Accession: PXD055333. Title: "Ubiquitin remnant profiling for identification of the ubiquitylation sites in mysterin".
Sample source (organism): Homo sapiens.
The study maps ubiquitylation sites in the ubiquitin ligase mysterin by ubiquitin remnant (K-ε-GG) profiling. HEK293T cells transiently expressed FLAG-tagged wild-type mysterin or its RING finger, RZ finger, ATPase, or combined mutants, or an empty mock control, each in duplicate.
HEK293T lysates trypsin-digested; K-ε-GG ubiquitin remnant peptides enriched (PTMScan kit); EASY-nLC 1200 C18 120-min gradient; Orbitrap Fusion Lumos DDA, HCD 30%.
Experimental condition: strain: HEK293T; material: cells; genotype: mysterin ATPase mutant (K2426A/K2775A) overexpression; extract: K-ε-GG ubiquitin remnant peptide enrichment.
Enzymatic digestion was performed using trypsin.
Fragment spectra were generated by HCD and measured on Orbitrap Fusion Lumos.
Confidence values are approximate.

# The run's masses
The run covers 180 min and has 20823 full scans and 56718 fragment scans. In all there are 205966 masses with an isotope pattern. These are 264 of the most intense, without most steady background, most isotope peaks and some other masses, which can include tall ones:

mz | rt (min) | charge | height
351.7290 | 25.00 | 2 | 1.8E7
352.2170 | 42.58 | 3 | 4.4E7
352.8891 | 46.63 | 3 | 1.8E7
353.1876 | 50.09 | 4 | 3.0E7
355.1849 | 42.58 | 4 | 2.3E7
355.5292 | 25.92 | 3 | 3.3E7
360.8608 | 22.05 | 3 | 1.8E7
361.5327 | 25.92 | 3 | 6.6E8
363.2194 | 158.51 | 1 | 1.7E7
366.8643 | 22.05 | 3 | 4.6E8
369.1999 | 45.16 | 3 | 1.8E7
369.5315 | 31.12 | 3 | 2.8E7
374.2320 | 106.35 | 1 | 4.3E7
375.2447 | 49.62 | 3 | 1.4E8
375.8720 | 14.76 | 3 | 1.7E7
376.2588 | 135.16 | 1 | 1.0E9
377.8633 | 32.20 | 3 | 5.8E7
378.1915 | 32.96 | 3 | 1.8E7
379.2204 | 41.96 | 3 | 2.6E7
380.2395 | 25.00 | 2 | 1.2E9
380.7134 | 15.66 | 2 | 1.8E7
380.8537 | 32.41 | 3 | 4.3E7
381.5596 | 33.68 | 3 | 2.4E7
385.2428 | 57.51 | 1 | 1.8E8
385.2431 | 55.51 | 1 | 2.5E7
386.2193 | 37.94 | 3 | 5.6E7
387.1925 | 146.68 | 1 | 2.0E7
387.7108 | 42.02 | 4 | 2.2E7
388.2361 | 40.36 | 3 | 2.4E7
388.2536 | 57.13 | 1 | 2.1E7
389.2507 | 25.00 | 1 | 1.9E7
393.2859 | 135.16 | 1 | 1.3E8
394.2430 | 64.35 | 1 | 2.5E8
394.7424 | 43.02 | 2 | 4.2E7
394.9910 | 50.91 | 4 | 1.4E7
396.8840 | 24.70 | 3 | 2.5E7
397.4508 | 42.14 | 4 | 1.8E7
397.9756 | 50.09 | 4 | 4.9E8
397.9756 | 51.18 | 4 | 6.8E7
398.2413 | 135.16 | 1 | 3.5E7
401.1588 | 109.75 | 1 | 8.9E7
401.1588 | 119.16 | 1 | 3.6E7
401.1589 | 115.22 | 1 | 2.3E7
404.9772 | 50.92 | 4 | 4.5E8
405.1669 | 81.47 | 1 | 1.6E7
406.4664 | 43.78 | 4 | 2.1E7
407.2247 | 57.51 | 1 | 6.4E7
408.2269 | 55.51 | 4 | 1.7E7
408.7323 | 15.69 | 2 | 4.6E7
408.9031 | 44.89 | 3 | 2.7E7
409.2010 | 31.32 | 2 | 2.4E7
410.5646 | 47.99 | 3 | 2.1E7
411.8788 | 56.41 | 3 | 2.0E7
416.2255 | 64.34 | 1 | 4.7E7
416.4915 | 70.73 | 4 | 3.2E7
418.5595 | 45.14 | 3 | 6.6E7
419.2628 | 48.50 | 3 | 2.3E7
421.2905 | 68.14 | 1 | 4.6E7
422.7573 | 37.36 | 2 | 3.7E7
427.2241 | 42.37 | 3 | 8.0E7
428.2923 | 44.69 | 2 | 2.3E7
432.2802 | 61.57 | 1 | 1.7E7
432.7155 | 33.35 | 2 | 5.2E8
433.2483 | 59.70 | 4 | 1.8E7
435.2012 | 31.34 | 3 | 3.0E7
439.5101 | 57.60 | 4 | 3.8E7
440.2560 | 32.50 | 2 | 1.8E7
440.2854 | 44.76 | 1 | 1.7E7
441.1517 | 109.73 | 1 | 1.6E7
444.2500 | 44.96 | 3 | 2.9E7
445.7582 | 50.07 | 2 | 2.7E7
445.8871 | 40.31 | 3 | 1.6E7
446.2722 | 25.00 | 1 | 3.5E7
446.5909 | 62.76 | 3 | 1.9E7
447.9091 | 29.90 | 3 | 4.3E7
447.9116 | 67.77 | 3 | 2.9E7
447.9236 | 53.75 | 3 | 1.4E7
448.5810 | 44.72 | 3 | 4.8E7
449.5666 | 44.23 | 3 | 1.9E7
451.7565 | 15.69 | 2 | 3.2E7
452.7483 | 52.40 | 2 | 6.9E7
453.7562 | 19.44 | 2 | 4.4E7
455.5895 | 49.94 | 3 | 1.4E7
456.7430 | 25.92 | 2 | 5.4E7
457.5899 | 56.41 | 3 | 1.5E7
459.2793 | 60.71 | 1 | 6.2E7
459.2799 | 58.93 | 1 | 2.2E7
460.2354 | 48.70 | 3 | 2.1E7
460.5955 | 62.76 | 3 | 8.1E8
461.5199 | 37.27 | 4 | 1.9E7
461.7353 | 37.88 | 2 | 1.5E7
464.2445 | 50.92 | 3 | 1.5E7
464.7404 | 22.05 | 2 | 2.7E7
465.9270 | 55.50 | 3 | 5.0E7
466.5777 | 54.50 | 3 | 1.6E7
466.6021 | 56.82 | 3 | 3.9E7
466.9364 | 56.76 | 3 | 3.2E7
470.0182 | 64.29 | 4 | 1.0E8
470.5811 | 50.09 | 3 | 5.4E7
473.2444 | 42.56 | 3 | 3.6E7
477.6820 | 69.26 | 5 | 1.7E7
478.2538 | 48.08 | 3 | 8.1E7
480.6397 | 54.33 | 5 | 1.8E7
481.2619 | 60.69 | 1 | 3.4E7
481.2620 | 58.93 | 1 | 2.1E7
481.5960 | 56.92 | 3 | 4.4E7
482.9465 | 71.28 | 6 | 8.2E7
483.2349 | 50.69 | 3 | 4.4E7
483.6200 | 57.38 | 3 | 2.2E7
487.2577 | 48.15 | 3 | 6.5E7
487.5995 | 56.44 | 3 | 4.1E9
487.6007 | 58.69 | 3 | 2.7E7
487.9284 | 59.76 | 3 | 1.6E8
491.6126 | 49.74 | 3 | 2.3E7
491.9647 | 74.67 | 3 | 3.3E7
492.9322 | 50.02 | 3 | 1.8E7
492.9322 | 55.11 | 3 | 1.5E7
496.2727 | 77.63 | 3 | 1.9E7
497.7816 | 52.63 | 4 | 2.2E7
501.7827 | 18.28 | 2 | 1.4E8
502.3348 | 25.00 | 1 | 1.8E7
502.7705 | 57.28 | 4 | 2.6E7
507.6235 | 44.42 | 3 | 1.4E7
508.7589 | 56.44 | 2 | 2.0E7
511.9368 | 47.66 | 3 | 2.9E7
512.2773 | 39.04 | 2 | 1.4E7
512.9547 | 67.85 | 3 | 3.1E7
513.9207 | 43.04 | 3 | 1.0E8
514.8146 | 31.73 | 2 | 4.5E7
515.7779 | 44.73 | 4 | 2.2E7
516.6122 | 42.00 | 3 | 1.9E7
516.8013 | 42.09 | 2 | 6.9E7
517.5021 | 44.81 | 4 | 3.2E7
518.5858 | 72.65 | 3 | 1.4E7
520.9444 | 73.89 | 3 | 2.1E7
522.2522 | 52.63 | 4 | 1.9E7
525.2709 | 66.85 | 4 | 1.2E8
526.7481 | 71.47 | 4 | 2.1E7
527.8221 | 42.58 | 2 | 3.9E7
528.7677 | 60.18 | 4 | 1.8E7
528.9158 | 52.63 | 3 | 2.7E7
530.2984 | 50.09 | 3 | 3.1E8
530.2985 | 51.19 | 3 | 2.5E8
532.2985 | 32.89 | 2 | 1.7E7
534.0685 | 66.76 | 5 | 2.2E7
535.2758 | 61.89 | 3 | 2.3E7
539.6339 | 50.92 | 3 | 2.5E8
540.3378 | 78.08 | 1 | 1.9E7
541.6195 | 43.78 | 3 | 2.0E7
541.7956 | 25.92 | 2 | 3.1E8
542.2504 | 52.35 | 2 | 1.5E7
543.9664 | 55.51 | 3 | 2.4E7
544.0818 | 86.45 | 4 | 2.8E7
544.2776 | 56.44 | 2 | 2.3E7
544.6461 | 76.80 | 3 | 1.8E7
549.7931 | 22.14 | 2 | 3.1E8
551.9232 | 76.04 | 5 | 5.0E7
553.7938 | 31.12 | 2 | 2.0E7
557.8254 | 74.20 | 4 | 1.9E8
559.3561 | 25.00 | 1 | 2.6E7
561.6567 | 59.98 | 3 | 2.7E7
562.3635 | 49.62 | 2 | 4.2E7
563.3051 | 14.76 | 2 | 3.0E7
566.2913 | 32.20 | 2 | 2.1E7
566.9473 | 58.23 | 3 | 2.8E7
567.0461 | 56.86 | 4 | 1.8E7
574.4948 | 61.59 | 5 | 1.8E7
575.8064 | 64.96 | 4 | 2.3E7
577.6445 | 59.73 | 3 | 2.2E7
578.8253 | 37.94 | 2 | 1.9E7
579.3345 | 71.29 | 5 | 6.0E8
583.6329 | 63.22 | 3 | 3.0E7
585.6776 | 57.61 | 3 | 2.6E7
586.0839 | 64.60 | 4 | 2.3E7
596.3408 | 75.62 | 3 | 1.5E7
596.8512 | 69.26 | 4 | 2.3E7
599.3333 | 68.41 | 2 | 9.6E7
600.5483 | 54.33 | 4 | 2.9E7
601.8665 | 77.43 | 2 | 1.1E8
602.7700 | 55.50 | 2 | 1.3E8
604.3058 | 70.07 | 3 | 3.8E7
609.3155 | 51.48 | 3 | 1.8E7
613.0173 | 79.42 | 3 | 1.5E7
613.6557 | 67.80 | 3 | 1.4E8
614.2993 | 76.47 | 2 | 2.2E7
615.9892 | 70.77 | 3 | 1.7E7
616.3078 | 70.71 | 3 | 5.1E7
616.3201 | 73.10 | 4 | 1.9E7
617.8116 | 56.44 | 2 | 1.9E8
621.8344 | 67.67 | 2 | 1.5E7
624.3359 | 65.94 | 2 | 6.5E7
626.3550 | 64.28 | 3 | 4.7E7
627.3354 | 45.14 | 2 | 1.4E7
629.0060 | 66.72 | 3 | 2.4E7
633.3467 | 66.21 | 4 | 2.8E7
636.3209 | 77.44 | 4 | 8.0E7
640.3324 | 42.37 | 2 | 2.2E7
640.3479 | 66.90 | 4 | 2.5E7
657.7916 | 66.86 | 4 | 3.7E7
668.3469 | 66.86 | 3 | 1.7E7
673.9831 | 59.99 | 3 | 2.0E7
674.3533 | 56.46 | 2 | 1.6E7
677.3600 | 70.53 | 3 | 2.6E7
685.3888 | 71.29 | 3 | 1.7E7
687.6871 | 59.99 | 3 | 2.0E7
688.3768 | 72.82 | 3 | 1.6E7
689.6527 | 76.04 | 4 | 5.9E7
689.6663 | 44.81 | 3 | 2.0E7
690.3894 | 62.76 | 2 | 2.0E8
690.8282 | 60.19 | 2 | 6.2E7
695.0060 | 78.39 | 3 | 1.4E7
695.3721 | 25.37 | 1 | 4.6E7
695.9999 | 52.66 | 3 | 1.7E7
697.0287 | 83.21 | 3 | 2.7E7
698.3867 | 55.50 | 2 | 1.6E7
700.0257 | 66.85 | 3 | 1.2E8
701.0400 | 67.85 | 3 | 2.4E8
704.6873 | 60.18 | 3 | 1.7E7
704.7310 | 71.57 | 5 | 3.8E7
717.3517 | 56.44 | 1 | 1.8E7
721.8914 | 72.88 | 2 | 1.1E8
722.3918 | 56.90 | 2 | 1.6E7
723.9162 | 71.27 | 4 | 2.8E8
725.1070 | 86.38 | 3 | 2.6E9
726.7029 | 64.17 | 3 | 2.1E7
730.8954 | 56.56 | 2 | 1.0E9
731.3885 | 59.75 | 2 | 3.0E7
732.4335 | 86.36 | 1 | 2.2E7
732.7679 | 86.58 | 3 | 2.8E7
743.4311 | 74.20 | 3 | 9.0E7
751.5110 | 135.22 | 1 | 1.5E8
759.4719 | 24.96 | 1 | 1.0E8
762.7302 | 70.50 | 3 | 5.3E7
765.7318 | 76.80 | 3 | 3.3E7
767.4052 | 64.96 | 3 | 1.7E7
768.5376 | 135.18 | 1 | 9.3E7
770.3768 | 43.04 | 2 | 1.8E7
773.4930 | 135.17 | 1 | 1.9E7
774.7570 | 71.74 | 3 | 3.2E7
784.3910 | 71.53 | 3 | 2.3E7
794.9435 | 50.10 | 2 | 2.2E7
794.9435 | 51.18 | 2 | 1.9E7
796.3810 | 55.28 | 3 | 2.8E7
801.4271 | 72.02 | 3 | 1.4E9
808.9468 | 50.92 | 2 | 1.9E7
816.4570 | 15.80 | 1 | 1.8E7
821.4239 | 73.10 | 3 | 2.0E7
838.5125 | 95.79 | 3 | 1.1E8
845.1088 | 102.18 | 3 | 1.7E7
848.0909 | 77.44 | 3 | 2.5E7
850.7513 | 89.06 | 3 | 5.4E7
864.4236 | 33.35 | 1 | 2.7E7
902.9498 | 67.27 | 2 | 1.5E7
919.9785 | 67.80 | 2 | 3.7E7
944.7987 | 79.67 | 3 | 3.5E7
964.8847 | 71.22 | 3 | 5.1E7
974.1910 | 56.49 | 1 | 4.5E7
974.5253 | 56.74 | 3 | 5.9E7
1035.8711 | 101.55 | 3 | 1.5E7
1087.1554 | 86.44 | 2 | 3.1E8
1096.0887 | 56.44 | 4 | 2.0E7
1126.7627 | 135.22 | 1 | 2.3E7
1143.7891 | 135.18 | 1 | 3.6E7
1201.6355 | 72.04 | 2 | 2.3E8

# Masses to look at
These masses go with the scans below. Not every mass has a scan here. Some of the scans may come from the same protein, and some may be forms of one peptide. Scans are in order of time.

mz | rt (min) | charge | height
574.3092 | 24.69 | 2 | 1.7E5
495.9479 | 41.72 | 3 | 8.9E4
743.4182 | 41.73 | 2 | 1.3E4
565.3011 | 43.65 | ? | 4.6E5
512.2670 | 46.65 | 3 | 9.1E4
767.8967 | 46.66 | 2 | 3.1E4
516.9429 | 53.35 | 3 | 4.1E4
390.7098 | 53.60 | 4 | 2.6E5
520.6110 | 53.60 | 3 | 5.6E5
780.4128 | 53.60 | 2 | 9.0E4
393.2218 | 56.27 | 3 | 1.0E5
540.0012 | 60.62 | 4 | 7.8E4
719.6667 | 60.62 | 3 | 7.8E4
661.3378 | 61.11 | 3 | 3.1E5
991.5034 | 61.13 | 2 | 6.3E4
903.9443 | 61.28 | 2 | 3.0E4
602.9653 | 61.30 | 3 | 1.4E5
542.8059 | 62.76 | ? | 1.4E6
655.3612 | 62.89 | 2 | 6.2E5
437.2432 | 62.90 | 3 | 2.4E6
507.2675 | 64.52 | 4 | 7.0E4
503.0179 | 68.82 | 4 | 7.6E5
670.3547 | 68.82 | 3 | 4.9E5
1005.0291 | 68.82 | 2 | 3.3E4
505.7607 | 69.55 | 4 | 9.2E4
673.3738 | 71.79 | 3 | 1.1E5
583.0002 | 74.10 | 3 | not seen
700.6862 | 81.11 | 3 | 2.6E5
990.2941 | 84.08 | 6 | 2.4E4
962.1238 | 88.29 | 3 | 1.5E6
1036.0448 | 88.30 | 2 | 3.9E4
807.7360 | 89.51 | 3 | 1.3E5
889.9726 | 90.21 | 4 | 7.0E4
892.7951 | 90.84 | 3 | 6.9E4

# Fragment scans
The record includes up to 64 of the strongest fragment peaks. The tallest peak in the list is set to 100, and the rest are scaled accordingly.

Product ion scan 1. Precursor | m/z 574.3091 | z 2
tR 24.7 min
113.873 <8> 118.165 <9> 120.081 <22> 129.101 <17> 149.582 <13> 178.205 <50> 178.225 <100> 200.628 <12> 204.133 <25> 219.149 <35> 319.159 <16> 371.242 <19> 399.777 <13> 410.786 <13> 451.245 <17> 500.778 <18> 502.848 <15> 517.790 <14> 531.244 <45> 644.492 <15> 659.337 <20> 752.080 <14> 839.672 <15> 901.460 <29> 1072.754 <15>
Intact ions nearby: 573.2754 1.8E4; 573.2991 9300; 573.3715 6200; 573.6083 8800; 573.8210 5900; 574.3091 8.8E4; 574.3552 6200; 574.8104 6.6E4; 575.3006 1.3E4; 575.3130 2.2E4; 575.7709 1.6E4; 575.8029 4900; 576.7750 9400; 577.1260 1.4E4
Plausible peptides:
1. FVK[+114.0429]KPDDGK [very strong, 98%]
From: Lactoylglutathione lyase (GLO1, Q04760)
Ion assignments:
113.873 <8>(?) 118.165 <9>(?) 120.081 <22>(immonium F) 129.101 <17>(y1-H2O) 149.582 <13>(?) 178.205 <50>(?) 178.225 <100>(?) 200.628 <12>(?) 204.133 <25>(y2) 219.149 <35>(a2) 319.159 <16>(y3) 371.242 <19>(?) 399.777 <13>(?) 410.786 <13>(?) 451.245 <17>(y7^2+) 500.778 <18>(y8^2+) 502.848 <15>(?) 517.790 <14>(?) 531.244 <45>(y5) 644.492 <15>(?) 659.337 <20>(y6) 752.080 <14>(?) 839.672 <15>(?) 901.460 <29>(y7) 1072.754 <15>(?)

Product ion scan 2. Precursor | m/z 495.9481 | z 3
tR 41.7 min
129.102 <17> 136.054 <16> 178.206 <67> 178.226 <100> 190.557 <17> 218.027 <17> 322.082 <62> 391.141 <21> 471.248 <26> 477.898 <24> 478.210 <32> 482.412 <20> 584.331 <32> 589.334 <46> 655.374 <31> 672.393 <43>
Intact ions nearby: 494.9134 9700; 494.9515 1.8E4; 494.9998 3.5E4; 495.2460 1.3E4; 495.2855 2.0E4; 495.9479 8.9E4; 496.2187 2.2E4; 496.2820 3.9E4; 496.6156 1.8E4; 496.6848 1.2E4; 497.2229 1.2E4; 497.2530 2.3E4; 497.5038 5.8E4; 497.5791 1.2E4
Plausible peptides:
1. RWAGIAK[+114.0429]GVGTQK [strong, 90%]
From: Protein DDI1 homolog 2 (DDI2, Q5TDH0)
Ion assignments:
129.102 <17>(y1-H2O) 136.054 <16>(?) 178.206 <67>(?) 178.226 <100>(?) 190.557 <17>(?) 218.027 <17>(?) 322.082 <62>(?) 391.141 <21>(?) 471.248 <26>(b4) 477.898 <24>(?) 478.210 <32>(?) 482.412 <20>(?) 584.331 <32>(b5) 589.334 <46>(y6) 655.374 <31>(b6) 672.393 <43>(?)

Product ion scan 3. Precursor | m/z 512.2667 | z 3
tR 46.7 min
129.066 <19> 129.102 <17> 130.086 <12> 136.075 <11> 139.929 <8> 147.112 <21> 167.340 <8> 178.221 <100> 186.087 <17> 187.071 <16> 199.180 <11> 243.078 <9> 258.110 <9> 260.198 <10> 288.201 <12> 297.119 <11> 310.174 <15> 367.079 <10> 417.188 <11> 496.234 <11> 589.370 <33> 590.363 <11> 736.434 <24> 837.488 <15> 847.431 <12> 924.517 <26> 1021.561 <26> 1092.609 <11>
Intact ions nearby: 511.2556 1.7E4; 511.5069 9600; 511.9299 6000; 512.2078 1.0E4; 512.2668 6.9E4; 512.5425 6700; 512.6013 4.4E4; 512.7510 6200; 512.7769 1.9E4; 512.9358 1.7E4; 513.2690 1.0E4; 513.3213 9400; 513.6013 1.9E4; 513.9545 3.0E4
Plausible peptides:
1. AGEGQAPSTFSK[+114.0429]LK [very strong, 99%]
From: Lysine-specific demethylase 4B (KDM4B, O94953)
Ion assignments:
129.066 <19>(b2) 129.102 <17>(y1-H2O) 130.086 <12>(y1-NH3) 136.075 <11>(?) 139.929 <8>(?) 147.112 <21>(y1) 167.340 <8>(?) 178.221 <100>(?) 186.087 <17>(internal GQ) 187.071 <16>(internal GE) 199.180 <11>(?) 243.078 <9>(?) 258.110 <9>(b3) 260.198 <10>(y2) 288.201 <12>(?) 297.119 <11>(b4-H2O) 310.174 <15>(?) 367.079 <10>(?) 417.188 <11>(?) 496.234 <11>(?) 589.370 <33>(y4) 590.363 <11>(?) 736.434 <24>(y5) 837.488 <15>(y6) 847.431 <12>(?) 924.517 <26>(y7) 1021.561 <26>(y8) 1092.609 <11>(y9)

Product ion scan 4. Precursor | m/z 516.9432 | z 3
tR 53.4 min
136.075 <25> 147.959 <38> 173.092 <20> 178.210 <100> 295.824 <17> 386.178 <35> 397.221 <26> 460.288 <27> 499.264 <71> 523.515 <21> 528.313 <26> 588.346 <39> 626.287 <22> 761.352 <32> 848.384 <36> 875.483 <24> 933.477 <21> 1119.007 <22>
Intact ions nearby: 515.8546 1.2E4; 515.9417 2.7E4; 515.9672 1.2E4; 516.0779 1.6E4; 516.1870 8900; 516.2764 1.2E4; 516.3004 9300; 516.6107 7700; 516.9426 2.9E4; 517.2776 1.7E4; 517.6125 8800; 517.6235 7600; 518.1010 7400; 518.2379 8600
Plausible peptides:
1. RNDIFDSLQK[+114.0429]AK [moderate, 80%]
2. RNDIFDSLQKAK[+114.0429] [very weak, 20%]
From: Exopolyphosphatase PRUNE1 (PRUNE1, Q86TP1)
Ion assignments (best match):
136.075 <25>(?) 147.959 <38>(?) 173.092 <20>(?) 178.210 <100>(?) 295.824 <17>(?) 386.178 <35>(b3) 397.221 <26>(?) 460.288 <27>(y3) 499.264 <71>(b4) 523.515 <21>(?) 528.313 <26>(?) 588.346 <39>(y4) 626.287 <22>(?) 761.352 <32>(b6) 848.384 <36>(b7) 875.483 <24>(?) 933.477 <21>(?) 1119.007 <22>(?)

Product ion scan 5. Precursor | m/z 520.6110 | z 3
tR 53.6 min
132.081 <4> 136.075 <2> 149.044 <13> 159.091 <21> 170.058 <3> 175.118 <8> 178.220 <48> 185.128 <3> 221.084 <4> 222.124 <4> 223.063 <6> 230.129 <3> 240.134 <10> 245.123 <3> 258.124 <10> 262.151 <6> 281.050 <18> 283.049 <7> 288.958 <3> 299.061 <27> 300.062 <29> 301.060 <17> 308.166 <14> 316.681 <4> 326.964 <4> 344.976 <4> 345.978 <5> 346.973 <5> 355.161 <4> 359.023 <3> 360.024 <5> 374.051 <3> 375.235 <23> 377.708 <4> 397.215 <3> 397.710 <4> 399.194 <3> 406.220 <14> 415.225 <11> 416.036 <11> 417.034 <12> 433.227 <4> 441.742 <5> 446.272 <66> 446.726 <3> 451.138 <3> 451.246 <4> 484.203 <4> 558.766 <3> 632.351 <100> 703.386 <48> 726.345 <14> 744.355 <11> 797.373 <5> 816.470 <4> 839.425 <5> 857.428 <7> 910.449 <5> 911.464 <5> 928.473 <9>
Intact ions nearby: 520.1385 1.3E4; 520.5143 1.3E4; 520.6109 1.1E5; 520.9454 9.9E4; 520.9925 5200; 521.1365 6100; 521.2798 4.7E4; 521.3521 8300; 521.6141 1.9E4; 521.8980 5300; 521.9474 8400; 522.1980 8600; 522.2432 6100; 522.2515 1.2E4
Plausible peptides:
1. EKDEK[+114.0429]IAWALSR [very strong, 99%]
From: Lactoylglutathione lyase (GLO1, Q04760)
Ion assignments:
132.081 <4>(?) 136.075 <2>(?) 149.044 <13>(?) 159.091 <21>(immonium W) 170.058 <3>(?) 175.118 <8>(y1) 178.220 <48>(?) 185.128 <3>(internal IA) 221.084 <4>(?) 222.124 <4>(?) 223.063 <6>(?) 230.129 <3>(internal AW-CO) 240.134 <10>(b2-H2O) 245.123 <3>(y2-NH3) 258.124 <10>(internal AW) 262.151 <6>(y2) 281.050 <18>(?) 283.049 <7>(?) 288.958 <3>(?) 299.061 <27>(?) 300.062 <29>(?) 301.060 <17>(?) 308.166 <14>(y5-NH3^2+) 316.681 <4>(y5^2+) 326.964 <4>(?) 344.976 <4>(?) 345.978 <5>(?) 346.973 <5>(?) 355.161 <4>(b3-H2O) 359.023 <3>(?) 360.024 <5>(?) 374.051 <3>(?) 375.235 <23>(y3) 377.708 <4>(?) 397.215 <3>(?) 397.710 <4>(?) 399.194 <3>(?) 406.220 <14>(?) 415.225 <11>(?) 416.036 <11>(?) 417.034 <12>(?) 433.227 <4>(?) 441.742 <5>(?) 446.272 <66>(y4) 446.726 <3>(?) 451.138 <3>(?) 451.246 <4>(?) 484.203 <4>(b4-H2O) 558.766 <3>(?) 632.351 <100>(y5) 703.386 <48>(y6) 726.345 <14>(b5-H2O) 744.355 <11>(b5) 797.373 <5>(?) 816.470 <4>(y7) 839.425 <5>(b6-H2O) 857.428 <7>(b6) 910.449 <5>(b7-H2O) 911.464 <5>(?) 928.473 <9>(b7)

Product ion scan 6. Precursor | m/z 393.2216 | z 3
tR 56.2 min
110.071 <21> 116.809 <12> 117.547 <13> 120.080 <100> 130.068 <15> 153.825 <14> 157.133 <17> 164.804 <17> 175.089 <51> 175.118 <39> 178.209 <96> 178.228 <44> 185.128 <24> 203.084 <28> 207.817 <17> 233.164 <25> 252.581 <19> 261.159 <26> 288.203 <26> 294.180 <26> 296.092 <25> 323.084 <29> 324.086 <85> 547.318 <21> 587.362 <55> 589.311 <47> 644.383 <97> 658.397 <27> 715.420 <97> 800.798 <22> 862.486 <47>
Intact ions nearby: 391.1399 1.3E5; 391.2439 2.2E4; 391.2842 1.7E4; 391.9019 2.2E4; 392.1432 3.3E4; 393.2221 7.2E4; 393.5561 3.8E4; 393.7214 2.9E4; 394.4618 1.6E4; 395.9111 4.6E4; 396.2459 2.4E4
Plausible peptides:
1. MALFAGGK[+114.0429]LR [very strong, 99%]
From: Transmembrane emp24 domain-containing protein 4 (TMED4, Q7Z7H5)
Ion assignments:
110.071 <21>(?) 116.809 <12>(?) 117.547 <13>(?) 120.080 <100>(immonium F) 130.068 <15>(?) 153.825 <14>(?) 157.133 <17>(internal AL-CO) 164.804 <17>(?) 175.089 <51>(a2) 175.118 <39>(y1) 178.209 <96>(?) 178.228 <44>(?) 185.128 <24>(internal AL) 203.084 <28>(b2) 207.817 <17>(?) 233.164 <25>(internal LF-CO) 252.581 <19>(?) 261.159 <26>(internal LF) 288.203 <26>(y2) 294.180 <26>(y4^2+) 296.092 <25>(?) 323.084 <29>(?) 324.086 <85>(?) 547.318 <21>(?) 587.362 <55>(y4) 589.311 <47>(?) 644.383 <97>(y5) 658.397 <27>(?) 715.420 <97>(y6) 800.798 <22>(?) 862.486 <47>(y7)

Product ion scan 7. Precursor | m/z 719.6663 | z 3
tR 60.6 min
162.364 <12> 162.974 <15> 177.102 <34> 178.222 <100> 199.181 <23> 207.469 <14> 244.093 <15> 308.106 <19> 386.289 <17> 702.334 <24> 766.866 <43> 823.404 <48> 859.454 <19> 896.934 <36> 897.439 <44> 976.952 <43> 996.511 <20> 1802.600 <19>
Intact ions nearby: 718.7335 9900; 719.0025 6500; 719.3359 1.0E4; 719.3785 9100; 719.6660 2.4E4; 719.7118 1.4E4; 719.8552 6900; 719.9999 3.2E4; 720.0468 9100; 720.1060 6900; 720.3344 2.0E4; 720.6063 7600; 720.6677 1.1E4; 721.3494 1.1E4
Plausible peptides:
1. GFC[+57.0215]FLEYEDHK[+114.0429]TAAQAR [strong, 90%]
From: Heterogeneous nuclear ribonucleoprotein Q (SYNCRIP, O60506)
Ion assignments:
162.364 <12>(?) 162.974 <15>(?) 177.102 <34>(a2) 178.222 <100>(?) 199.181 <23>(?) 207.469 <14>(?) 244.093 <15>(?) 308.106 <19>(internal FC[+57.0215]) 386.289 <17>(?) 702.334 <24>(y11^2+) 766.866 <43>(y12^2+) 823.404 <48>(y13^2+) 859.454 <19>(?) 896.934 <36>(y14^2+) 897.439 <44>(y14^2+ 13C) 976.952 <43>(y15^2+) 996.511 <20>(?) 1802.600 <19>(?)

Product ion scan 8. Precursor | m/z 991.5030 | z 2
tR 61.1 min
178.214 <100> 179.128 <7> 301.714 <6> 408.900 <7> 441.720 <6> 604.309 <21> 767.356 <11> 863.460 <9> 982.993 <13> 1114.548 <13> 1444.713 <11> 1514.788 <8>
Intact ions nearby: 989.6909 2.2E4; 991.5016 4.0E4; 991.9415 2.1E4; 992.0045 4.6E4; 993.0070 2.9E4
Plausible peptides:
1. QEPIASK[+114.0429]SFLYPGSSTR [strong, 90%]
From: Denticleless protein homolog (DTL, Q9NZJ0)
Ion assignments:
178.214 <100>(?) 179.128 <7>(?) 301.714 <6>(?) 408.900 <7>(?) 441.720 <6>(?) 604.309 <21>(y6) 767.356 <11>(y7) 863.460 <9>(?) 982.993 <13>(p-NH3^2+) 1114.548 <13>(y10) 1444.713 <11>(?) 1514.788 <8>(y13)

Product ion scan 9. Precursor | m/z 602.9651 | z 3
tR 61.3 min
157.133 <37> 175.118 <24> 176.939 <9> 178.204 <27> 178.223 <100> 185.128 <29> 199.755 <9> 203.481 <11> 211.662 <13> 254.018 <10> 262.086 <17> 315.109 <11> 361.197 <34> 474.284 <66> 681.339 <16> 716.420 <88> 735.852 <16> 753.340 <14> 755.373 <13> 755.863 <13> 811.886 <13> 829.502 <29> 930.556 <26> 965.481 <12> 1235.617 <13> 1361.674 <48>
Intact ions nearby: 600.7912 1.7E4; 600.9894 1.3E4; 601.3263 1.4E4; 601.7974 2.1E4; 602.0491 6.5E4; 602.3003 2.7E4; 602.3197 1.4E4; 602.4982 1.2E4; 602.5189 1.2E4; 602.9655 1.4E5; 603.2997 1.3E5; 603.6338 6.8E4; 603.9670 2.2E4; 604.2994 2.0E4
Plausible peptides:
1. IATC[+57.0215]SDDNTLK[+114.0429]IWR [very strong, 99%]
From: Denticleless protein homolog (DTL, Q9NZJ0)
Ion assignments:
157.133 <37>(a2) 175.118 <24>(y1) 176.939 <9>(?) 178.204 <27>(?) 178.223 <100>(?) 185.128 <29>(b2) 199.755 <9>(?) 203.481 <11>(?) 211.662 <13>(?) 254.018 <10>(?) 262.086 <17>(internal TC[+57.0215]) 315.109 <11>(?) 361.197 <34>(y2) 474.284 <66>(y3) 681.339 <16>(y10^2+) 716.420 <88>(y4) 735.852 <16>(?) 753.340 <14>(?) 755.373 <13>(?) 755.863 <13>(?) 811.886 <13>(y12^2+) 829.502 <29>(y5) 930.556 <26>(y6) 965.481 <12>(?) 1235.617 <13>(?) 1361.674 <48>(y10)

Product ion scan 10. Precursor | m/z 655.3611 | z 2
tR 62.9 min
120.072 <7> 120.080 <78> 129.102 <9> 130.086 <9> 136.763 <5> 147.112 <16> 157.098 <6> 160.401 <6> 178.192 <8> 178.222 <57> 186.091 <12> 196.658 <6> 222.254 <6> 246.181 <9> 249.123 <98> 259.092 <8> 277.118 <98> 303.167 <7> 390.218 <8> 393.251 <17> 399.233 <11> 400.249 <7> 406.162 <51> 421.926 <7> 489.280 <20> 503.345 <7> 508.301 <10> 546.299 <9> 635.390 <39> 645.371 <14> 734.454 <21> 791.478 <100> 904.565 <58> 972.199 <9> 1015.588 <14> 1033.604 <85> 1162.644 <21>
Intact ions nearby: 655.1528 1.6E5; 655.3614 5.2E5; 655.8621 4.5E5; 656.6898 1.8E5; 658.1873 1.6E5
Plausible peptides:
1. FEELGVK[+114.0429]FVK [very strong, 99%]
From: Lactoylglutathione lyase (GLO1, Q04760)
Ion assignments:
120.072 <7>(?) 120.080 <78>(immonium F) 129.102 <9>(y1-H2O) 130.086 <9>(y1-NH3) 136.763 <5>(?) 147.112 <16>(y1) 157.098 <6>(internal GV) 160.401 <6>(?) 178.192 <8>(?) 178.222 <57>(?) 186.091 <12>(?) 196.658 <6>(?) 222.254 <6>(?) 246.181 <9>(y2) 249.123 <98>(a2) 259.092 <8>(internal EE) 277.118 <98>(b2) 303.167 <7>(?) 390.218 <8>(?) 393.251 <17>(y3) 399.233 <11>(internal GVK[+114.0429]) 400.249 <7>(?) 406.162 <51>(b3) 421.926 <7>(?) 489.280 <20>(internal VK[+114.0429]F) 503.345 <7>(?) 508.301 <10>(y8-H2O^2+) 546.299 <9>(internal GVK[+114.0429]F) 635.390 <39>(y4) 645.371 <14>(?) 734.454 <21>(y5) 791.478 <100>(y6) 904.565 <58>(y7) 972.199 <9>(?) 1015.588 <14>(y8-H2O) 1033.604 <85>(y8) 1162.644 <21>(y9)

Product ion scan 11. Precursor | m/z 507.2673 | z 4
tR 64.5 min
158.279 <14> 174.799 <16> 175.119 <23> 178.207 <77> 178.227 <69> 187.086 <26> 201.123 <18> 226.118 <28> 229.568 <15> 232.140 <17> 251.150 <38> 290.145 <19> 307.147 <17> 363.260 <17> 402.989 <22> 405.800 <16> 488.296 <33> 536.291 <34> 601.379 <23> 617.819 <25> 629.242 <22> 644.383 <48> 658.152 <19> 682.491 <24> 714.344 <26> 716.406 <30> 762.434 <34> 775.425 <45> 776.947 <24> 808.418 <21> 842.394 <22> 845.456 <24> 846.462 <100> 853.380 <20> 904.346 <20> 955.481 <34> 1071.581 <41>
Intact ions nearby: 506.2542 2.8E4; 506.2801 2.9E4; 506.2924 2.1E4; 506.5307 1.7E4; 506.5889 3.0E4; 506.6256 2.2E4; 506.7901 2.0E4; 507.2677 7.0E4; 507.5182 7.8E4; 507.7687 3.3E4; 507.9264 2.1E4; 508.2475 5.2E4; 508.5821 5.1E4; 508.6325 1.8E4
Plausible peptides:
1. LQLHQGMFPQAMK[+114.0429]NLR [strong, 90%]
From: Histone-lysine N-methyltransferase SMYD3 (SMYD3, Q9H7B4)
Ion assignments:
158.279 <14>(?) 174.799 <16>(?) 175.119 <23>(y1) 178.207 <77>(?) 178.227 <69>(?) 187.086 <26>(?) 201.123 <18>(?) 226.118 <28>(?) 229.568 <15>(?) 232.140 <17>(?) 251.150 <38>(?) 290.145 <19>(?) 307.147 <17>(?) 363.260 <17>(?) 402.989 <22>(?) 405.800 <16>(?) 488.296 <33>(?) 536.291 <34>(y8^2+) 601.379 <23>(?) 617.819 <25>(?) 629.242 <22>(?) 644.383 <48>(y4) 658.152 <19>(?) 682.491 <24>(?) 714.344 <26>(?) 716.406 <30>(?) 762.434 <34>(?) 775.425 <45>(y5) 776.947 <24>(?) 808.418 <21>(b7) 842.394 <22>(?) 845.456 <24>(?) 846.462 <100>(y6) 853.380 <20>(?) 904.346 <20>(?) 955.481 <34>(b8) 1071.581 <41>(y8)

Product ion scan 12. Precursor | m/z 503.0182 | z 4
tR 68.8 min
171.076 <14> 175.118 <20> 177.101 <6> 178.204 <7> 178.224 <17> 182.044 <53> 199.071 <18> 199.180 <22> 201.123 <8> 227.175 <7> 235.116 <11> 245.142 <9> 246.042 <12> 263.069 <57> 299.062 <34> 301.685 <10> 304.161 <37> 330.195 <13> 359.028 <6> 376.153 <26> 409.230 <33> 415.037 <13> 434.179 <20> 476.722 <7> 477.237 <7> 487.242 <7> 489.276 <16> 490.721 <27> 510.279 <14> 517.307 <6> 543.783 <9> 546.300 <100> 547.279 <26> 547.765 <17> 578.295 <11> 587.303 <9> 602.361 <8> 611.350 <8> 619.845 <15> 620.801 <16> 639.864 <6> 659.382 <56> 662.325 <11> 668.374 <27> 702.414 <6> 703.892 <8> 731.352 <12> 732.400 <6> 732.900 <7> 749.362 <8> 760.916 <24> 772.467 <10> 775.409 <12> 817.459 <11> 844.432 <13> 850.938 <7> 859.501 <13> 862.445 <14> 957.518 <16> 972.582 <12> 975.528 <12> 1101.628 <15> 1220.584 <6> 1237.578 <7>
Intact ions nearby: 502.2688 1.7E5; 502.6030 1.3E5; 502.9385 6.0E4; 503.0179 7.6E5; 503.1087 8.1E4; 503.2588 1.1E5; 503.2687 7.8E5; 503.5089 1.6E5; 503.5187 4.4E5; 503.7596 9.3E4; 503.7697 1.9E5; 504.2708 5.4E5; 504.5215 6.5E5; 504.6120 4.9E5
Plausible peptides:
1. DM[+15.9949]LLANPHELSLLK[+114.0429]ER [very strong, 99%]
From: Protein DDI1 homolog 2 (DDI2, Q5TDH0)
Ion assignments:
171.076 <14>(?) 175.118 <20>(y1) 177.101 <6>(?) 178.204 <7>(?) 178.224 <17>(?) 182.044 <53>(?) 199.071 <18>(b2-CH4SO) 199.180 <22>(internal LL-CO) 201.123 <8>(internal LS) 227.175 <7>(internal LL) 235.116 <11>(internal PH) 245.142 <9>(?) 246.042 <12>(?) 263.069 <57>(b2) 299.062 <34>(?) 301.685 <10>(?) 304.161 <37>(y2) 330.195 <13>(y4^2+) 359.028 <6>(?) 376.153 <26>(b3) 409.230 <33>(y13^4+) 415.037 <13>(?) 434.179 <20>(?) 476.722 <7>(?) 477.237 <7>(?) 487.242 <7>(?) 489.276 <16>(?) 490.721 <27>(?) 510.279 <14>(?) 517.307 <6>(?) 543.783 <9>(?) 546.300 <100>(y3) 547.279 <26>(?) 547.765 <17>(?) 578.295 <11>(?) 587.303 <9>(?) 602.361 <8>(?) 611.350 <8>(?) 619.845 <15>(y9^2+) 620.801 <16>(?) 639.864 <6>(?) 659.382 <56>(y4) 662.325 <11>(?) 668.374 <27>(y10^2+) 702.414 <6>(?) 703.892 <8>(?) 731.352 <12>(?) 732.400 <6>(?) 732.900 <7>(?) 749.362 <8>(?) 760.916 <24>(y12^2+) 772.467 <10>(y5) 775.409 <12>(?) 817.459 <11>(y13^2+) 844.432 <13>(b8-CH4SO) 850.938 <7>(?) 859.501 <13>(y6) 862.445 <14>(?) 957.518 <16>(?) 972.582 <12>(y7) 975.528 <12>(?) 1101.628 <15>(y8) 1220.584 <6>(?) 1237.578 <7>(b11)

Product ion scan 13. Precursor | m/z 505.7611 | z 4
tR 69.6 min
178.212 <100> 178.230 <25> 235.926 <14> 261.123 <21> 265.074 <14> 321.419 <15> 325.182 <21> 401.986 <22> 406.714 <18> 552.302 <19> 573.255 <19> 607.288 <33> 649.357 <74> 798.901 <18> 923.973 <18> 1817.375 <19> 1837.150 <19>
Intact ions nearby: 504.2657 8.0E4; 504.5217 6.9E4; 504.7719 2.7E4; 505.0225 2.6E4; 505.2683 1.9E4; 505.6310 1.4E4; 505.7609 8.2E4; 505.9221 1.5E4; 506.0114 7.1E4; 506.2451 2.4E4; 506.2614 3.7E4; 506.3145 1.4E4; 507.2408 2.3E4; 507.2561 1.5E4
Plausible peptides:
1. FLHC[+57.0215]TEK[+114.0429]DLIPYLEK [weak, 60%]
From: U5 small nuclear ribonucleoprotein 200 kDa helicase (SNRNP200, O75643), if the peptide is right
Ion assignments:
178.212 <100>(?) 178.230 <25>(?) 235.926 <14>(?) 261.123 <21>(?) 265.074 <14>(?) 321.419 <15>(?) 325.182 <21>(y5^2+) 401.986 <22>(?) 406.714 <18>(?) 552.302 <19>(y4) 573.255 <19>(b8^2+) 607.288 <33>(?) 649.357 <74>(y5) 798.901 <18>(?) 923.973 <18>(?) 1817.375 <19>(?) 1837.150 <19>(?)

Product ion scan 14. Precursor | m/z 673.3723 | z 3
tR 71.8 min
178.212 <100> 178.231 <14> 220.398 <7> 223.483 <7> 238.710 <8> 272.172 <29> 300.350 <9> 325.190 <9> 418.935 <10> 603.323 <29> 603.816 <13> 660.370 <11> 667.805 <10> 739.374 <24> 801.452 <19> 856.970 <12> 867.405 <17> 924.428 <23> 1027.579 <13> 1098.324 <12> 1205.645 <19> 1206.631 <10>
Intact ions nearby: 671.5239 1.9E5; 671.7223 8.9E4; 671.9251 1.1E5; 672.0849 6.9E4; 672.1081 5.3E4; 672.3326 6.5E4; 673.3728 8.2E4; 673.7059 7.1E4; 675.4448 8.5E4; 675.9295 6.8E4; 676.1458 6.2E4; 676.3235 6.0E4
Plausible peptides:
1. HLHFTLVK[+114.0429]DRNVATPR [weak, 60%]
From: Glycogen phosphorylase, brain form (PYGB, P11216) (or a close relative), if the peptide is right
Ion assignments:
178.212 <100>(?) 178.231 <14>(?) 220.398 <7>(?) 223.483 <7>(?) 238.710 <8>(?) 272.172 <29>(y2) 300.350 <9>(?) 325.190 <9>(?) 418.935 <10>(?) 603.323 <29>(b9^2+) 603.816 <13>(?) 660.370 <11>(?) 667.805 <10>(?) 739.374 <24>(?) 801.452 <19>(?) 856.970 <12>(?) 867.405 <17>(?) 924.428 <23>(?) 1027.579 <13>(?) 1098.324 <12>(?) 1205.645 <19>(b9) 1206.631 <10>(?)

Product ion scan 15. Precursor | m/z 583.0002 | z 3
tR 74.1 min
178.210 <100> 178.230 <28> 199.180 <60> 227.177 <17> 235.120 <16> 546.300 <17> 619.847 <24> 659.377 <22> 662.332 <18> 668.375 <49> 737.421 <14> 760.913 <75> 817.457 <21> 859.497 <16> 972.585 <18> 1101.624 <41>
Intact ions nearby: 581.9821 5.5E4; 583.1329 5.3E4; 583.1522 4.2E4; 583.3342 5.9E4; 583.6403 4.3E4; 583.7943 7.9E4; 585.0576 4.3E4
Compared with scan 12, the neutral mass is about 262.06 Da lighter. Recurring here: scan 12's y4, y6, y7, y8, y9^2+, y10^2+, y12^2+ and y13^2+.
Plausible peptides:
1. LLANPHELSLLK[+114.0429]ER [very strong, 99%]
From: Protein DDI1 homolog 2 (DDI2, Q5TDH0)
Ion assignments:
178.210 <100>(?) 178.230 <28>(?) 199.180 <60>(a2) 227.177 <17>(b2) 235.120 <16>(internal PH) 546.300 <17>(y3) 619.847 <24>(y9^2+) 659.377 <22>(y4) 662.332 <18>(?) 668.375 <49>(y10^2+) 737.421 <14>(?) 760.913 <75>(y12^2+) 817.457 <21>(y13^2+) 859.497 <16>(y6) 972.585 <18>(y7) 1101.624 <41>(y8)

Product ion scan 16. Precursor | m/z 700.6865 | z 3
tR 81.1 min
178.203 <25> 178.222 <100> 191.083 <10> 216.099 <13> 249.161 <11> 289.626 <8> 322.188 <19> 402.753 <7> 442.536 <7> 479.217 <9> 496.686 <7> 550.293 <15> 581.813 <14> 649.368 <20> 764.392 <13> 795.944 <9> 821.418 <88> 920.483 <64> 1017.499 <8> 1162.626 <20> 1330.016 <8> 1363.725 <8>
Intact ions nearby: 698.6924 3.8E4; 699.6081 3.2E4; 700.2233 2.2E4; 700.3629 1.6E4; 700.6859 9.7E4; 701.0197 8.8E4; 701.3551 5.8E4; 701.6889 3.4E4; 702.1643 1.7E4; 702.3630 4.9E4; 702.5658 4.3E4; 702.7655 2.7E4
Plausible peptides:
1. MSQYLDSLK[+114.0429]VGDVVEFR [very strong, 99%]
From: NADH-cytochrome b5 reductase 1 (CYB5R1, Q9UHQ9)
Ion assignments:
178.203 <25>(?) 178.222 <100>(?) 191.083 <10>(a2) 216.099 <13>(internal SQ) 249.161 <11>(?) 289.626 <8>(?) 322.188 <19>(y2) 402.753 <7>(?) 442.536 <7>(?) 479.217 <9>(internal YLDS) 496.686 <7>(?) 550.293 <15>(y4) 581.813 <14>(y9^2+) 649.368 <20>(y5) 764.392 <13>(y6) 795.944 <9>(y13^2+) 821.418 <88>(y7) 920.483 <64>(y8) 1017.499 <8>(?) 1162.626 <20>(y9) 1330.016 <8>(?) 1363.725 <8>(?)

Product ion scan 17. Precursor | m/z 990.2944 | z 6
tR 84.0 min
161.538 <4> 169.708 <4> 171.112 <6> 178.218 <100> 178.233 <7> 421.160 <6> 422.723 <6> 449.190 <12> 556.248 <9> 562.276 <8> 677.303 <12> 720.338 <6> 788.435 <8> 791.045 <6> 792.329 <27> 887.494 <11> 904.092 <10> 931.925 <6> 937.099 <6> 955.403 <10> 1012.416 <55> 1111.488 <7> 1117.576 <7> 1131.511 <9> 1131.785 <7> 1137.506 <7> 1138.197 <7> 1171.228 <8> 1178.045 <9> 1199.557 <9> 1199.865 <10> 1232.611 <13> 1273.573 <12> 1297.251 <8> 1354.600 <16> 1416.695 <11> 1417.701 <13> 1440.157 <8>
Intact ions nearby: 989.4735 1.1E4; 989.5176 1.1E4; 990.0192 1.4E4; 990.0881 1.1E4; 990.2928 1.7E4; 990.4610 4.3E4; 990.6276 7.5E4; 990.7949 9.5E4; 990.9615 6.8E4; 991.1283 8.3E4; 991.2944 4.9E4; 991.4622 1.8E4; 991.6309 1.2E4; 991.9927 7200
Plausible peptides: none found

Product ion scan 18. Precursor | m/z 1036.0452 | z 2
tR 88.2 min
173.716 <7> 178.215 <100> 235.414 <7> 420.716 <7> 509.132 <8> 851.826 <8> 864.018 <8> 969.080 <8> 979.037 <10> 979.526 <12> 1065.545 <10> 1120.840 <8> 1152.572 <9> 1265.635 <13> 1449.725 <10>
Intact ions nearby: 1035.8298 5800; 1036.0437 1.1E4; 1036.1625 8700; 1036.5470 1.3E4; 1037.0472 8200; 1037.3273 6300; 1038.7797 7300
Plausible peptides:
1. NPPLAEALLSGDLEK[+114.0429]FSR [weak, 60%]
From: Protein DDI1 homolog 2 (DDI2, Q5TDH0), if the peptide is right
Ion assignments:
173.716 <7>(?) 178.215 <100>(?) 235.414 <7>(?) 420.716 <7>(?) 509.132 <8>(?) 851.826 <8>(?) 864.018 <8>(?) 969.080 <8>(?) 979.037 <10>(y17^2+) 979.526 <12>(?) 1065.545 <10>(y8) 1120.840 <8>(?) 1152.572 <9>(y9) 1265.635 <13>(y10) 1449.725 <10>(?)

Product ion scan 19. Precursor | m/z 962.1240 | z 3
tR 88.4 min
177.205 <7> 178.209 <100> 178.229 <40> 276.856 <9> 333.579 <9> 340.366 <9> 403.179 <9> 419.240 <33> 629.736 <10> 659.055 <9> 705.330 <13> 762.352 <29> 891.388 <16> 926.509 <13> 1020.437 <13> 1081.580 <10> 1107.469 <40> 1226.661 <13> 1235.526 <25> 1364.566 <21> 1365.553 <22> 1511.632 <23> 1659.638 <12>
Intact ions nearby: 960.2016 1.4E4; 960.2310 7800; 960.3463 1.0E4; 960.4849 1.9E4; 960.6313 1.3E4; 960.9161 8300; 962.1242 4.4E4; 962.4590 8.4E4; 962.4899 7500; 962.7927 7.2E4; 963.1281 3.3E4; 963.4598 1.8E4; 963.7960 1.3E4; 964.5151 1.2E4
Plausible peptides:
1. SLK[+114.0429]C[+57.0215]PLLTAQFFEQSEEGGNDPFR [strong, 90%]
From: Glomulin (GLMN, Q92990)
Ion assignments:
177.205 <7>(?) 178.209 <100>(?) 178.229 <40>(?) 276.856 <9>(?) 333.579 <9>(?) 340.366 <9>(?) 403.179 <9>(?) 419.240 <33>(y3) 629.736 <10>(?) 659.055 <9>(?) 705.330 <13>(y6) 762.352 <29>(y7) 891.388 <16>(y8) 926.509 <13>(b7) 1020.437 <13>(y9) 1081.580 <10>(b9-NH3) 1107.469 <40>(y10) 1226.661 <13>(b10) 1235.526 <25>(y11) 1364.566 <21>(y12) 1365.553 <22>(?) 1511.632 <23>(y13) 1659.638 <12>(?)

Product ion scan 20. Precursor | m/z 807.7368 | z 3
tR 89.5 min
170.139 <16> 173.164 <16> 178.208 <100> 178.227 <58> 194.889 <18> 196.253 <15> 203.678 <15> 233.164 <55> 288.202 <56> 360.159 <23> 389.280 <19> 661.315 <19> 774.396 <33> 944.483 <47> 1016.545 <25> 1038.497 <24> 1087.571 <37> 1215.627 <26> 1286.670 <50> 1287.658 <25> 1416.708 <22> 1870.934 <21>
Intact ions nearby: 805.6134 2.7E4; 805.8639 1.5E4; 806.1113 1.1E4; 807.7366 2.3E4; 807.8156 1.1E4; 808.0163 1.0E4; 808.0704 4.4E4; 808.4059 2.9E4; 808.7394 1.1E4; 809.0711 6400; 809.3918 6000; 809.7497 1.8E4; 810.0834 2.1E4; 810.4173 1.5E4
Plausible peptides:
1. LFSADPFDLEAQAK[+114.0429]IEEDIR [strong, 90%]
From: Protein DDI1 homolog 2 (DDI2, Q5TDH0)
Ion assignments:
170.139 <16>(?) 173.164 <16>(?) 178.208 <100>(?) 178.227 <58>(?) 194.889 <18>(?) 196.253 <15>(?) 203.678 <15>(?) 233.164 <55>(a2) 288.202 <56>(y2) 360.159 <23>(?) 389.280 <19>(?) 661.315 <19>(y5) 774.396 <33>(y6) 944.483 <47>(y15^2+) 1016.545 <25>(y7) 1038.497 <24>(?) 1087.571 <37>(y8) 1215.627 <26>(y9) 1286.670 <50>(y10) 1287.658 <25>(?) 1416.708 <22>(?) 1870.934 <21>(y15-NH3)

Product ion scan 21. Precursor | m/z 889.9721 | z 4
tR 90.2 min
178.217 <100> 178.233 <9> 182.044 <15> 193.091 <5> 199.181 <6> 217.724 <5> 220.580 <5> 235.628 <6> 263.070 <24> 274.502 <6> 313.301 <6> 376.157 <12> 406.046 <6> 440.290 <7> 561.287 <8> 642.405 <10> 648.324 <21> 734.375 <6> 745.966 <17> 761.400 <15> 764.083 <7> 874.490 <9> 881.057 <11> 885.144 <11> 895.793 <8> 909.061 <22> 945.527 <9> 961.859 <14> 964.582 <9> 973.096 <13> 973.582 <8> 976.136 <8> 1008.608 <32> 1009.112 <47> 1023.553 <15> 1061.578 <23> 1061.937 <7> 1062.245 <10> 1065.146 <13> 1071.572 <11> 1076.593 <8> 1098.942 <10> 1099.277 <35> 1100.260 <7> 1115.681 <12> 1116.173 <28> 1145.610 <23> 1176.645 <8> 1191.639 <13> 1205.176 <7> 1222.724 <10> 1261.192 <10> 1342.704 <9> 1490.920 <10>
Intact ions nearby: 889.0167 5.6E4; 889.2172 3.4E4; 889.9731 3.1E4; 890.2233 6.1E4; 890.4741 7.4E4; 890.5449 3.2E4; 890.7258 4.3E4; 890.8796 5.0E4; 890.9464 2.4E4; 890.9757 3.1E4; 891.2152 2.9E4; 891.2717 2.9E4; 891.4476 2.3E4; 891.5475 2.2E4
Plausible peptides:
1. DM[+15.9949]LLANPHELSLLK[+114.0429]ERNPPLAEALLSGDLEK [strong, 90%]
From: Protein DDI1 homolog 2 (DDI2, Q5TDH0)
Ion assignments:
178.217 <100>(?) 178.233 <9>(?) 182.044 <15>(?) 193.091 <5>(?) 199.181 <6>(?) 217.724 <5>(?) 220.580 <5>(?) 235.628 <6>(?) 263.070 <24>(b2) 274.502 <6>(?) 313.301 <6>(?) 376.157 <12>(b3) 406.046 <6>(?) 440.290 <7>(?) 561.287 <8>(y5) 642.405 <10>(?) 648.324 <21>(y6) 734.375 <6>(?) 745.966 <17>(?) 761.400 <15>(y7) 764.083 <7>(?) 874.490 <9>(y8) 881.057 <11>(?) 885.144 <11>(?) 895.793 <8>(?) 909.061 <22>(?) 945.527 <9>(y9) 961.859 <14>(y25^3+) 964.582 <9>(?) 973.096 <13>(?) 973.582 <8>(?) 976.136 <8>(?) 1008.608 <32>(?) 1009.112 <47>(?) 1023.553 <15>(y27^3+) 1061.578 <23>(?) 1061.937 <7>(?) 1062.245 <10>(?) 1065.146 <13>(?) 1071.572 <11>(?) 1076.593 <8>(?) 1098.942 <10>(y29^3+) 1099.277 <35>(y29^3+ 13C) 1100.260 <7>(?) 1115.681 <12>(?) 1116.173 <28>(?) 1145.610 <23>(y11) 1176.645 <8>(?) 1191.639 <13>(?) 1205.176 <7>(?) 1222.724 <10>(?) 1261.192 <10>(?) 1342.704 <9>(?) 1490.920 <10>(?)

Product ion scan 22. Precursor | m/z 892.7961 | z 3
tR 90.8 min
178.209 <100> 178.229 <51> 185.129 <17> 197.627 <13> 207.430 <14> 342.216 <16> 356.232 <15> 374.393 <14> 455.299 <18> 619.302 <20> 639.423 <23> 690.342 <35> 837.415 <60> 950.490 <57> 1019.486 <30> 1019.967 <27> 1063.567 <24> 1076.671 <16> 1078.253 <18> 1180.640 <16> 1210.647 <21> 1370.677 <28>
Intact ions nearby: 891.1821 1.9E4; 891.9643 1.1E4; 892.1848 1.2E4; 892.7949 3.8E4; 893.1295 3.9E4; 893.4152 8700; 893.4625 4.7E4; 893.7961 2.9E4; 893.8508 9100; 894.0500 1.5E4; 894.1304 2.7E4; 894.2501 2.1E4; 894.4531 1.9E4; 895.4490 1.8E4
Plausible peptides:
1. AILK[+114.0429]VPEDPTQC[+57.0215]FLLFANQTEK [strong, 90%]
From: NADH-cytochrome b5 reductase 1 (CYB5R1, Q9UHQ9)
Ion assignments:
178.209 <100>(?) 178.229 <51>(?) 185.129 <17>(b2) 197.627 <13>(?) 207.430 <14>(?) 342.216 <16>(internal K[+114.0429]V) 356.232 <15>(internal LK[+114.0429]) 374.393 <14>(?) 455.299 <18>(internal LK[+114.0429]V) 619.302 <20>(y5) 639.423 <23>(b5) 690.342 <35>(y6) 837.415 <60>(y7) 950.490 <57>(y8) 1019.486 <30>(y17^2+) 1019.967 <27>(?) 1063.567 <24>(y9) 1076.671 <16>(?) 1078.253 <18>(?) 1180.640 <16>(?) 1210.647 <21>(y10) 1370.677 <28>(y11)

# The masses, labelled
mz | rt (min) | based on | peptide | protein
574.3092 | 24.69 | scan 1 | FVK[+114.0429]KPDDGK | GLO1
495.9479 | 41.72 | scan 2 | RWAGIAK[+114.0429]GVGTQK | DDI2
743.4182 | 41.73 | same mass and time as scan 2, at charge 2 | RWAGIAK[+114.0429]GVGTQK | DDI2
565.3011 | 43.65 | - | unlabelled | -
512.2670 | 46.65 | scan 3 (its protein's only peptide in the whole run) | AGEGQAPSTFSK[+114.0429]LK | KDM4B (rests on one peptide)
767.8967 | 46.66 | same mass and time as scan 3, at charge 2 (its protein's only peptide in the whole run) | AGEGQAPSTFSK[+114.0429]LK | KDM4B (rests on one peptide)
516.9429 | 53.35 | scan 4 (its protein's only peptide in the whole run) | RNDIFDSLQK[+114.0429]AK (site uncertain) | PRUNE1 (rests on one peptide)
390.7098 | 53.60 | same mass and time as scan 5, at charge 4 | EKDEK[+114.0429]IAWALSR | GLO1
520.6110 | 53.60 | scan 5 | EKDEK[+114.0429]IAWALSR | GLO1
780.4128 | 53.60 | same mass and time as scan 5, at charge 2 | EKDEK[+114.0429]IAWALSR | GLO1
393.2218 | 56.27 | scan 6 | MALFAGGK[+114.0429]LR | TMED4
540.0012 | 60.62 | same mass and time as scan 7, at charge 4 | GFC[+57.0215]FLEYEDHK[+114.0429]TAAQAR | SYNCRIP
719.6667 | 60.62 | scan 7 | GFC[+57.0215]FLEYEDHK[+114.0429]TAAQAR | SYNCRIP
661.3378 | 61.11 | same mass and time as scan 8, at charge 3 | QEPIASK[+114.0429]SFLYPGSSTR | DTL
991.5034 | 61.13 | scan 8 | QEPIASK[+114.0429]SFLYPGSSTR | DTL
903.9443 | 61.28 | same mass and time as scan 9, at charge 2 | IATC[+57.0215]SDDNTLK[+114.0429]IWR | DTL
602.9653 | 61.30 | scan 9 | IATC[+57.0215]SDDNTLK[+114.0429]IWR | DTL
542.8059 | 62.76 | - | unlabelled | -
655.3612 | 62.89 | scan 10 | FEELGVK[+114.0429]FVK | GLO1
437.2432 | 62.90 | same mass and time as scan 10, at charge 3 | FEELGVK[+114.0429]FVK | GLO1
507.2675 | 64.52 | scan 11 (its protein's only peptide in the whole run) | LQLHQGMFPQAMK[+114.0429]NLR | SMYD3 (rests on one peptide)
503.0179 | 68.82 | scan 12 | DM[+15.9949]LLANPHELSLLK[+114.0429]ER | DDI2
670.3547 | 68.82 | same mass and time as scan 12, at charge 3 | DM[+15.9949]LLANPHELSLLK[+114.0429]ER | DDI2
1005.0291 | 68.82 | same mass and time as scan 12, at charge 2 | DM[+15.9949]LLANPHELSLLK[+114.0429]ER | DDI2
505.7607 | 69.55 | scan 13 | FLHC[+57.0215]TEK[+114.0429]DLIPYLEK (uncertain) | SNRNP200, if the peptide is right
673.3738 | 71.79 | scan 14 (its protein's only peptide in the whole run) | HLHFTLVK[+114.0429]DRNVATPR (uncertain) | PYGB (or a close relative), if the peptide is right (rests on one peptide)
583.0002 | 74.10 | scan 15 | LLANPHELSLLK[+114.0429]ER | DDI2
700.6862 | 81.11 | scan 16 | MSQYLDSLK[+114.0429]VGDVVEFR | CYB5R1
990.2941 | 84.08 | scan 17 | unlabelled | -
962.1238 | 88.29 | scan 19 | SLK[+114.0429]C[+57.0215]PLLTAQFFEQSEEGGNDPFR | GLMN
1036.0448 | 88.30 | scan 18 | NPPLAEALLSGDLEK[+114.0429]FSR (uncertain) | DDI2, if the peptide is right
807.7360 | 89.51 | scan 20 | LFSADPFDLEAQAK[+114.0429]IEEDIR | DDI2
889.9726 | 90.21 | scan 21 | DM[+15.9949]LLANPHELSLLK[+114.0429]ERNPPLAEALLSGDLEK | DDI2
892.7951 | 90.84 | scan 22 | AILK[+114.0429]VPEDPTQC[+57.0215]FLLFANQTEK | CYB5R1

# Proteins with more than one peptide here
- Scans 1, 5 and 10: 3 peptides of Lactoylglutathione lyase (GLO1, Q04760). These scans cover residues 84-95 and 142-157 of its 184 residues.
- Scans 2, 12, 15, 20 and 21: 5 peptides of Protein DDI1 homolog 2 (DDI2, Q5TDH0). These scans cover residues 140-170, 192-211 and 277-289 of its 399 residues. Scan 18 may belong here too.
- Scans 8 and 9: 2 peptides of Denticleless protein homolog (DTL, Q9NZJ0). These scans cover residues 254-270 and 376-389 of its 730 residues.
- Scans 16 and 22: 2 peptides of NADH-cytochrome b5 reductase 1 (CYB5R1, Q9UHQ9). These scans cover residues 131-147 and 197-218 of its 305 residues.